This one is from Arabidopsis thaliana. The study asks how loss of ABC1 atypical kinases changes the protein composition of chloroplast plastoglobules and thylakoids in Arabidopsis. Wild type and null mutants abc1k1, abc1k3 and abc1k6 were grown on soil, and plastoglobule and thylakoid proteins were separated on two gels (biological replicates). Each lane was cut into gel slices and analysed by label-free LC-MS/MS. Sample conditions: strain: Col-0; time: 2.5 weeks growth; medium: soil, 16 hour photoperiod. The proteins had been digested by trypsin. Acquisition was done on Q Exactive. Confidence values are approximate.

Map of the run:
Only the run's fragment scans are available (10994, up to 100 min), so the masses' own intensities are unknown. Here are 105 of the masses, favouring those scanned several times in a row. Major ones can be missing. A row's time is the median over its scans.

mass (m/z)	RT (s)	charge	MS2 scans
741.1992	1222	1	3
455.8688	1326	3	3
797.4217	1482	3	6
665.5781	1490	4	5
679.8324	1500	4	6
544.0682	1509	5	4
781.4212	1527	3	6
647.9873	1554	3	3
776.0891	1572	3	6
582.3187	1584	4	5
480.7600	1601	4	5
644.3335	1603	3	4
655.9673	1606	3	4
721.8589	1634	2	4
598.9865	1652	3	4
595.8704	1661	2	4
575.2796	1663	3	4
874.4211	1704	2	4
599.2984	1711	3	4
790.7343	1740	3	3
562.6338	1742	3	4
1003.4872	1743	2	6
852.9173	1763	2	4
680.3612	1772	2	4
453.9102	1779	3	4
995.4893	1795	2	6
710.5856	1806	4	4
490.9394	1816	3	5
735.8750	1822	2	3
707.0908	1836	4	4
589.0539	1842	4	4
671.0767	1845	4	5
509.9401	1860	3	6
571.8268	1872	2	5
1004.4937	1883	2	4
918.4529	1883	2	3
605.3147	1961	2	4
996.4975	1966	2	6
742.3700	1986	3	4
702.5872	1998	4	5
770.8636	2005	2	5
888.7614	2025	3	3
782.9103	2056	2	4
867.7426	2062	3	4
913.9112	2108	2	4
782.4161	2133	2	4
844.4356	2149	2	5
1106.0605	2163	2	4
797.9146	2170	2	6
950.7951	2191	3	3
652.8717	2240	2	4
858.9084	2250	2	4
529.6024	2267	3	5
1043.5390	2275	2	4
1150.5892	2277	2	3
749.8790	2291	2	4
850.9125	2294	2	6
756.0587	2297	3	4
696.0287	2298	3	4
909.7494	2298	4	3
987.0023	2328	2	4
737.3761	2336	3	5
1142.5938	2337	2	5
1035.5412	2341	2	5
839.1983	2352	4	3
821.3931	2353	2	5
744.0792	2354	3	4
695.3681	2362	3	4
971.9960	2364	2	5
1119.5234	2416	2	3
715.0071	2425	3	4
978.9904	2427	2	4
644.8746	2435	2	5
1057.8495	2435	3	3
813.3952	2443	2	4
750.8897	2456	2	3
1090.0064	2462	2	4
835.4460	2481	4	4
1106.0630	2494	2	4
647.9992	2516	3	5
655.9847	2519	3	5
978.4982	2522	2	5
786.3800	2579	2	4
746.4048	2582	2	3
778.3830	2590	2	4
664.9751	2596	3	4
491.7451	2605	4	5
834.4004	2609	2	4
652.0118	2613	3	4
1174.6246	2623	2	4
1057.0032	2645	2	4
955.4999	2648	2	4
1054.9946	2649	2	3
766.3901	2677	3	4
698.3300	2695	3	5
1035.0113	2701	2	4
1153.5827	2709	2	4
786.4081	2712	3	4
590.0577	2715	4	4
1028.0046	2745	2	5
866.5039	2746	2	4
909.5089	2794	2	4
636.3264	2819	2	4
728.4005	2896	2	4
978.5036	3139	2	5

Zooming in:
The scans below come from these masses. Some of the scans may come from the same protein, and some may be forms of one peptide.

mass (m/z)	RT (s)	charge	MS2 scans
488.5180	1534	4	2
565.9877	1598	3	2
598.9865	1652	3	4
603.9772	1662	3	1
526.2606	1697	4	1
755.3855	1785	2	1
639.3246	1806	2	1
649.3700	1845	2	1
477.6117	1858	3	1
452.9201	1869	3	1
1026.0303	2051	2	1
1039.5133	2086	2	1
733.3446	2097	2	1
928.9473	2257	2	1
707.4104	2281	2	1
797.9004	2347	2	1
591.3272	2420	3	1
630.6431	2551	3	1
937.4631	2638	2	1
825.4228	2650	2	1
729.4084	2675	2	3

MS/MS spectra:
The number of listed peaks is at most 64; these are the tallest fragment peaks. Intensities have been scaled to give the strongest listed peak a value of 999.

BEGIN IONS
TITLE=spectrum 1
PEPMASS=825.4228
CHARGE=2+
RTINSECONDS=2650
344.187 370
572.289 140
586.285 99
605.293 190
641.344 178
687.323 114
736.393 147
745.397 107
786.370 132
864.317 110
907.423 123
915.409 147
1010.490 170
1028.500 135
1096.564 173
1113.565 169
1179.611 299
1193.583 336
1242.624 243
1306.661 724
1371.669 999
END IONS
Assignment: TEILDDLNKAEEFL, 99%
Peak annotations:
b3: 344.187
b5: 572.289
b6: 687.323
y6: 736.393
b10-NH3: 1096.564
b10: 1113.565
y10: 1193.583
b11: 1242.624
y11: 1306.661
b12: 1371.669

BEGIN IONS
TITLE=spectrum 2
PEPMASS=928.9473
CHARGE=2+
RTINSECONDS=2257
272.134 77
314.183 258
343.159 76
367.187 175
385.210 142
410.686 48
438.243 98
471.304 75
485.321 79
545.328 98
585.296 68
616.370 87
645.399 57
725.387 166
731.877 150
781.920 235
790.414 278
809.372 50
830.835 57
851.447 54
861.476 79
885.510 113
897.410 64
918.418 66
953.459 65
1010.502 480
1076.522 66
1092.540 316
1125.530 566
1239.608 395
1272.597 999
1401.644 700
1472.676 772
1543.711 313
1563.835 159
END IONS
Assignment: ELAAAEFDGYC[Propionamide]AGELVK, 90%
Peak annotations:
b4: 385.210
y5: 545.328
b6: 585.296
y6: 616.370
y7: 790.414
y9: 1010.502
y10: 1125.530
y11: 1272.597
y12: 1401.644
y13: 1472.676
y14: 1543.711

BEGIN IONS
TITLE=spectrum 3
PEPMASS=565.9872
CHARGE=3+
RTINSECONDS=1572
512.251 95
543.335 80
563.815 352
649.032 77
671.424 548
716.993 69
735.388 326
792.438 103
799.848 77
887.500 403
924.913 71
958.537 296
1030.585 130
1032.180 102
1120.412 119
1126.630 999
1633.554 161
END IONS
Assignment: unassigned

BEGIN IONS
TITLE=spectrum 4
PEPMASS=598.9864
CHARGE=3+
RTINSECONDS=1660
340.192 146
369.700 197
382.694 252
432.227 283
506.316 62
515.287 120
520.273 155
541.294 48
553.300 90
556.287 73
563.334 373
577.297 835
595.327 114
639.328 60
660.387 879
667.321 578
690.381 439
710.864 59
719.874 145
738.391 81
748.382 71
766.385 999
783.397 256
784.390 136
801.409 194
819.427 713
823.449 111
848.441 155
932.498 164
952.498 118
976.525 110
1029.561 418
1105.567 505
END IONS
Assignment: VGGSTHQVPIEIGSTQGK, 90%
Peak annotations:
b9++: 432.227
y10++: 515.287
y5: 520.273
y6: 577.297
a7: 639.328
b7: 667.321
y7: 690.381
a8: 738.391
b8-H2O: 748.382
b8: 766.385
y8-H2O: 801.409
y8: 819.427
y17++: 848.441
y9: 932.498
b10: 976.525
y10: 1029.561
b11: 1105.567

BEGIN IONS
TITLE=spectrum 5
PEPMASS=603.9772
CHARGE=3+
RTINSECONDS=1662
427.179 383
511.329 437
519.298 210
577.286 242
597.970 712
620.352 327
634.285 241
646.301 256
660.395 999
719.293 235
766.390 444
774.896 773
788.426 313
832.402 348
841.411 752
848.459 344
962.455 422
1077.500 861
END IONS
Assignment: KGVSFTIDC[Propionamide]SKPVDDK, 90%
Peak annotations:
b5: 519.298
precursor-H2O+++: 597.970
b6: 620.352
y11++: 646.301
b14-NH3++: 766.390
b14++: 774.896
y7: 788.426
b15++: 832.402
y15++: 841.411
b8: 848.459
y8: 962.455
y9: 1077.500

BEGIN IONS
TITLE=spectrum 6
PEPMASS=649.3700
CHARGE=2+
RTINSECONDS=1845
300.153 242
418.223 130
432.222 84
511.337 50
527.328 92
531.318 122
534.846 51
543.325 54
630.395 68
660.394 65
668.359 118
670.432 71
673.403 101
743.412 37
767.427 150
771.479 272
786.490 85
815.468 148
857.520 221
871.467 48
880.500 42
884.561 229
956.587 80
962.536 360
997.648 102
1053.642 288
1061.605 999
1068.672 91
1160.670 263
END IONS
Assignment: HVVFGQVVKGLD, 99%
Peak annotations:
y5: 531.318
y6: 630.395
b6: 668.359
b7: 767.427
y8: 815.468
y9: 962.536
y10: 1061.605
y11: 1160.670

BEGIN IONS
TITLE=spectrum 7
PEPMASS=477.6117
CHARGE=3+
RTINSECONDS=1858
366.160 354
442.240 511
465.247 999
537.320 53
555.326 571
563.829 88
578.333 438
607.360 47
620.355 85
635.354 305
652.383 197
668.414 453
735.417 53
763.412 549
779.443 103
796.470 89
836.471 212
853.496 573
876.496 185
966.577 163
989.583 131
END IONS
Assignment: HVEVLGQLLHASK, 99%
Peak annotations:
y4: 442.240
b4: 465.247
y5-H2O: 537.320
y5: 555.326
b10++: 563.829
b5: 578.333
a6: 607.360
b6: 635.354
y6: 668.414
a7: 735.417
b7: 763.412
y7-NH3: 779.443
y7: 796.470
y8-NH3: 836.471
y8: 853.496
b8: 876.496
y9: 966.577
b9: 989.583

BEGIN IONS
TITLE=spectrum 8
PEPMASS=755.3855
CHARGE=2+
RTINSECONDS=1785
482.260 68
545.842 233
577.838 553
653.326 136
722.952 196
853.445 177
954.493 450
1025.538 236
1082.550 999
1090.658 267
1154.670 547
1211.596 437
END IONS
Assignment: ANLEGATVTGNTSFK, 99%
Peak annotations:
y4: 482.260
y6: 653.326
y8: 853.445
y9: 954.493
y10: 1025.538
y11: 1082.550
y12: 1211.596

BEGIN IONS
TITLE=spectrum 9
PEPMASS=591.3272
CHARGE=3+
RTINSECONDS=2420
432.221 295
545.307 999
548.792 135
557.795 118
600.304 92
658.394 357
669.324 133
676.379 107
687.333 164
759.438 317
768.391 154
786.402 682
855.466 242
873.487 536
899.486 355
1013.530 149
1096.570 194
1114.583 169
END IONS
Assignment: KDQVESVINTIIEGAR, 99%
Peak annotations:
y4: 432.221
y5: 545.307
b10-H2O++: 548.792
b10++: 557.795
b5: 600.304
y6: 658.394
b6-H2O: 669.324
b6: 687.333
y7: 759.438
b7-H2O: 768.391
b7: 786.402
y8-H2O: 855.466
y8: 873.487
b8: 899.486
b9: 1013.530
b10-H2O: 1096.570
b10: 1114.583

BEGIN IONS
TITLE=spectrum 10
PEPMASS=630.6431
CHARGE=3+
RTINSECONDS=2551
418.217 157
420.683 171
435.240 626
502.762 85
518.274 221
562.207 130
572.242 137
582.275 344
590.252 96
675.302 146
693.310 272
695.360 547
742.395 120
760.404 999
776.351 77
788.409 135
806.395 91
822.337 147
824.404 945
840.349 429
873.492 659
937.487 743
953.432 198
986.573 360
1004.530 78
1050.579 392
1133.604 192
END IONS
Assignment: SYEEALM[Oxidation]ILELM[Oxidation]PYR, 99%
Peak annotations:
y3-NH3: 418.217
y3: 435.240
y4-CH4SO: 518.274
y4: 582.275
b6-H2O: 675.302
b6: 693.310
y5: 695.360
y6-CH4SO: 760.404
b7-CH4SO: 776.351
y6-H2O: 806.395
b7-H2O: 822.337
y6: 824.404
b7: 840.349
y7-CH4SO: 873.492
y7: 937.487
b8: 953.432
y8-CH4SO: 986.573
y8: 1050.579
y9-CH4SO: 1133.604

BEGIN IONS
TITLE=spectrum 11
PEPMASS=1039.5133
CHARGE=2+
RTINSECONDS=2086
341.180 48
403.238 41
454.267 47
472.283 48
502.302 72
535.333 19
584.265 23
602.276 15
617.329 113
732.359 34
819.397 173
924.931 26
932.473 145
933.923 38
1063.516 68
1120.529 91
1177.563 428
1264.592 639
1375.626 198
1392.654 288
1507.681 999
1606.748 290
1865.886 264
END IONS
Assignment: LVTGTVDQSGGMLSDDVVER, 99%
Peak annotations:
y3: 403.238
b5-H2O: 454.267
b5: 472.283
y4: 502.302
y5: 617.329
y6: 732.359
y7: 819.397
y18-NH3++: 924.931
y8: 932.473
y9: 1063.516
y10: 1120.529
y11: 1177.563
y12: 1264.592
y13-NH3: 1375.626
y13: 1392.654
y14: 1507.681
y15: 1606.748
y18: 1865.886

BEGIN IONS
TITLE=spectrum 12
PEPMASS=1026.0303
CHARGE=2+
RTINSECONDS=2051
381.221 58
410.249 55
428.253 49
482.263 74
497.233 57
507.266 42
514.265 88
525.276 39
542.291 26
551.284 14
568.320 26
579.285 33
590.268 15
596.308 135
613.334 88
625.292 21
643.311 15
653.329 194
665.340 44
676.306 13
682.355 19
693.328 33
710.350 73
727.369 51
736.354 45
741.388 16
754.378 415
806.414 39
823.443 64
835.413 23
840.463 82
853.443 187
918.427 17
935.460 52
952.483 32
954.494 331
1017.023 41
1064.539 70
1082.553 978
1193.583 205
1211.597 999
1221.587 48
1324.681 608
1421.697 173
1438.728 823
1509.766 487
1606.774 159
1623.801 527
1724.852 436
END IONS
Compared with scan 8, this peptide measures about 541.29 Da heavier. Shared peaks include that scan's y4, y6, y8, y9, y11 and y12.
Assignment: VNLTNANLEGATVTGNTSFK, 99%
Peak annotations:
b4: 428.253
y4: 482.263
b5: 542.291
y5-NH3: 579.285
y5: 596.308
b6: 613.334
y6: 653.329
b7-NH3: 710.350
y7: 754.378
b8-NH3: 823.443
b8: 840.463
y8: 853.443
b9-NH3: 952.483
y9: 954.494
precursor-H2O++: 1017.023
y11-H2O: 1064.539
y11: 1082.553
y12-H2O: 1193.583
y12: 1211.597
y13: 1324.681
y14-NH3: 1421.697
y14: 1438.728
y15: 1509.766
y16-NH3: 1606.774
y16: 1623.801
y17: 1724.852

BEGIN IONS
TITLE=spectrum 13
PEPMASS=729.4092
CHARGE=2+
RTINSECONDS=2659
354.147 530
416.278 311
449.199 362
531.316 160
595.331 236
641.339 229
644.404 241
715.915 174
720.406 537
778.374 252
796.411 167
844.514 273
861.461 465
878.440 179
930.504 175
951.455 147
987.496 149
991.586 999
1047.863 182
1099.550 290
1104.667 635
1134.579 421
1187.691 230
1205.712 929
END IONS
Assignment: DHTIFSLIDGLVK, 99%
Peak annotations:
b3: 354.147
y5: 531.316
y6: 644.404
precursor-H2O++: 720.406
b7-H2O: 796.411
y8: 844.514
y9: 991.586
b10: 1099.550
y10: 1104.667
y11-H2O: 1187.691
y11: 1205.712

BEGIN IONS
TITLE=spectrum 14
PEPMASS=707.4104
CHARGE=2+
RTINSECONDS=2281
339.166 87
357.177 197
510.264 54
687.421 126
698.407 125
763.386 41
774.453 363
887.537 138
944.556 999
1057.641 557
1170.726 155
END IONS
Assignment: QDIIGLSGQTLLR, 99%
Peak annotations:
b3-H2O: 339.166
b3: 357.177
b5-NH3: 510.264
y6: 687.421
precursor-H2O++: 698.407
y7: 774.453
y8: 887.537
y9: 944.556
y10: 1057.641
y11: 1170.726

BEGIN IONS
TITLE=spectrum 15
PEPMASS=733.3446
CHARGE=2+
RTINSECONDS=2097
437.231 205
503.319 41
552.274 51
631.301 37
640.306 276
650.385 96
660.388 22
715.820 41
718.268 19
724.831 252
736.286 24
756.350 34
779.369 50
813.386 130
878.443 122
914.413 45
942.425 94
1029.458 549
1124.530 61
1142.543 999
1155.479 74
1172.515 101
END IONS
Assignment: WHLSEGGFEEFK, 99%
Peak annotations:
b3: 437.231
y4: 552.274
y11-H2O++: 631.301
y11++: 640.306
precursor-NH3++: 724.831
y6: 756.350
y7: 813.386
b8: 914.413
y8: 942.425
y9: 1029.458
y10-H2O: 1124.530
y10: 1142.543
b10: 1172.515

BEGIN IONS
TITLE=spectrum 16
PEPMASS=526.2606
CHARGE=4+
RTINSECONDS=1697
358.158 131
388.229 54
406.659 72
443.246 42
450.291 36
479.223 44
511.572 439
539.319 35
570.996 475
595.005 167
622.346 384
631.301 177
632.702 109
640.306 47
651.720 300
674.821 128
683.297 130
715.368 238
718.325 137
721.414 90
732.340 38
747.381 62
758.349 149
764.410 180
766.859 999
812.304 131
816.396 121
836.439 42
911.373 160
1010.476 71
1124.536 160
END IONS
Assignment: LEDIVPSSHNC[Propionamide]DVPHVNR, 90%
Peak annotations:
b3: 358.158
y3: 388.229
y12+++: 479.223
y13+++: 511.572
y5: 622.346
y10++: 631.301
y11++: 674.821
y12++: 718.325
y6: 721.414
b13-NH3++: 732.340
y13-NH3++: 758.349
y13++: 766.859
y14++: 816.396
y7: 836.439
y8: 1010.476
y9: 1124.536

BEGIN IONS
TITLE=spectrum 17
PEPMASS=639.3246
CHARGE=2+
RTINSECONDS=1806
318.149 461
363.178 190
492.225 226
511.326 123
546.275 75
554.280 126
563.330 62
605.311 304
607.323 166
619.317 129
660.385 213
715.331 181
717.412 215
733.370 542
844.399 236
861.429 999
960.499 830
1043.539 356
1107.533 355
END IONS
Assignment: AVM[Oxidation]VQQIEGMR, 99%
Peak annotations:
b3: 318.149
y3: 363.178
y4: 492.225
y5: 605.311
precursor-CH4SO++: 607.323
y6: 733.370
y7-NH3: 844.399
y7: 861.429
y8: 960.499
y9-CH4SO: 1043.539
y9: 1107.533

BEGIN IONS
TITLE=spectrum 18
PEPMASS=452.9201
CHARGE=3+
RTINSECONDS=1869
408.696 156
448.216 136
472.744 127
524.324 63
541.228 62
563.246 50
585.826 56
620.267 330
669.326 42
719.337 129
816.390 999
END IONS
Assignment: WLLKPVGDGDTR, 90%
Peak annotations:
y8++: 408.696
y4: 448.216
y9++: 472.744
b4-NH3: 524.324
int(PVGDGD): 541.228
y5: 563.246
y11++: 585.826
y6: 620.267
y7: 719.337
y8: 816.390

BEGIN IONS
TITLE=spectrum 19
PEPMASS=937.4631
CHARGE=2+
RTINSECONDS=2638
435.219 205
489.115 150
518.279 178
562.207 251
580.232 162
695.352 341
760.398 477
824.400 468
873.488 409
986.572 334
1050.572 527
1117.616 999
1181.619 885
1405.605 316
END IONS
Against scan 10, the neutral mass is about 16.00 Da lighter. Shared peaks include that scan's y5, y6 and y8.
Assignment: SYEEALMILELM[Oxidation]PYR, 90%
Peak annotations:
y4-CH4SO: 518.279
b5-H2O: 562.207
b5: 580.232
y5: 695.352
y6: 824.400
y7-CH4SO: 873.488
y8-CH4SO: 986.572
y8: 1050.572
y9-CH4SO: 1117.616
y9: 1181.619

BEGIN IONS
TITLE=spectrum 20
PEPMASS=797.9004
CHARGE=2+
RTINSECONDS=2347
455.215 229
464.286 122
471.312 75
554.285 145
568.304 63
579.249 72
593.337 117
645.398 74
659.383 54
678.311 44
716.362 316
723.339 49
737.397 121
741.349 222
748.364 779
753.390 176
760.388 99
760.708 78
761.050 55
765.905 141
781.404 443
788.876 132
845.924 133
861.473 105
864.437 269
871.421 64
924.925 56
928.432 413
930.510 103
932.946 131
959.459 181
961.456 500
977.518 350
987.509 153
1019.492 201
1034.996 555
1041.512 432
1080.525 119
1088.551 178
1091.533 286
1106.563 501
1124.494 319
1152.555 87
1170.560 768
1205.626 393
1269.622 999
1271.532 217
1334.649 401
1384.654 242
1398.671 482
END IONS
Assignment: VPEVELM[Oxidation]GMEGFIK, 98%
Peak annotations:
int(PEVE): 455.215
y4: 464.286
b5: 554.285
int(PEVEL): 568.304
y5: 593.337
y13-CH4SO++: 716.362
y13++: 748.364
precursor-CH4SO++: 765.905
y7: 781.404
precursor-H2O++: 788.876
y8-CH4SO: 864.437
b8: 871.421
y8: 928.432
y9-CH4SO: 977.518
y9: 1041.512
y10-CH4SO: 1106.563
y10-H2O: 1152.555
y10: 1170.560
y11-CH4SO: 1205.626
y11: 1269.622
y12: 1398.671

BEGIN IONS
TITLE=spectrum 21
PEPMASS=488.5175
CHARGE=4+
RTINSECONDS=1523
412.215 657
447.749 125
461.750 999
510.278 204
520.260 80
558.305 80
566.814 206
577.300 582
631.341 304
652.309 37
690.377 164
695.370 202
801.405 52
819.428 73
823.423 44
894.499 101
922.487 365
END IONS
Compared with scan 4, the neutral mass is about 156.10 Da heavier. Recurring here: scan 4's y6, y7 and y8. Moved by the same mass, divided by the ion's charge: scan 4's b7 to 823.423 (b8 here), b8 to 922.487 (b9 here), b9++ to 510.278 (b10++ here).
Assignment: RVGGSTHQVPIEIGSTQGK, 90%
Peak annotations:
b8++: 412.215
b9++: 461.750
b10++: 510.278
b6: 558.305
b11++: 566.814
y6: 577.300
b12++: 631.341
y7: 690.377
b7: 695.370
y8-H2O: 801.405
y8: 819.428
b8: 823.423
a9: 894.499
b9: 922.487

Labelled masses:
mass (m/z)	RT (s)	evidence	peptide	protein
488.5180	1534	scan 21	RVGGSTHQVPIEIGSTQGK	rps7-A
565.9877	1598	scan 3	not assigned	-
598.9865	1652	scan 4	VGGSTHQVPIEIGSTQGK	rps7-A
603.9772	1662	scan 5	KGVSFTIDC[Propionamide]SKPVDDK	RPL22C (or a close relative)
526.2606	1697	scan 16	LEDIVPSSHNC[Propionamide]DVPHVNR	ELF5A-2 (or a close relative)
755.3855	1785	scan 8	ANLEGATVTGNTSFK	At2g44920
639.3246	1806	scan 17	AVM[Oxidation]VQQIEGMR	PNSB4
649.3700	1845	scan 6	HVVFGQVVKGLD	CYP18-4
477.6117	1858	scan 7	HVEVLGQLLHASK	F28K20.9
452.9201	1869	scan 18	WLLKPVGDGDTR	hypothetical protein (A0A7G2EBX1)
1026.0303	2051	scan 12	VNLTNANLEGATVTGNTSFK	At2g44920
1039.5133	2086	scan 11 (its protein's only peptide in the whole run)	LVTGTVDQSGGMLSDDVVER	FDC1 (rests on one peptide)
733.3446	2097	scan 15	WHLSEGGFEEFK	UspA domain-containing protein (A0A178UCV0)
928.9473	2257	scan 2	ELAAAEFDGYC[Propionamide]AGELVK	STIC2
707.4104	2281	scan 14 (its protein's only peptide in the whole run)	QDIIGLSGQTLLR	hypothetical protein (A0A384LA38) (rests on one peptide)
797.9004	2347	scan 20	VPEVELM[Oxidation]GMEGFIK	FTRA2
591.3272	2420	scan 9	KDQVESVINTIIEGAR	GLB1
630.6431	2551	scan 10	SYEEALM[Oxidation]ILELM[Oxidation]PYR	rpl22
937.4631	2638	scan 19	SYEEALMILELM[Oxidation]PYR	rpl22
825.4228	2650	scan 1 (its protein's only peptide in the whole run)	TEILDDLNKAEEFL	PSB27-2 (rests on one peptide)
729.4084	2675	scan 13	DHTIFSLIDGLVK	RPL27

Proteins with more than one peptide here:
- Scans 4 and 21: 2 peptides of Small ribosomal subunit protein uS7cz/uS7cy (rps7-A, P61841). These scans cover residues 79-97 of its 155 residues.
- Scans 8 and 12: 2 peptides of Thylakoid lumenal 15 kDa protein 1, chloroplastic (At2g44920, O22160). These scans cover residues 161-180 of its 224 residues.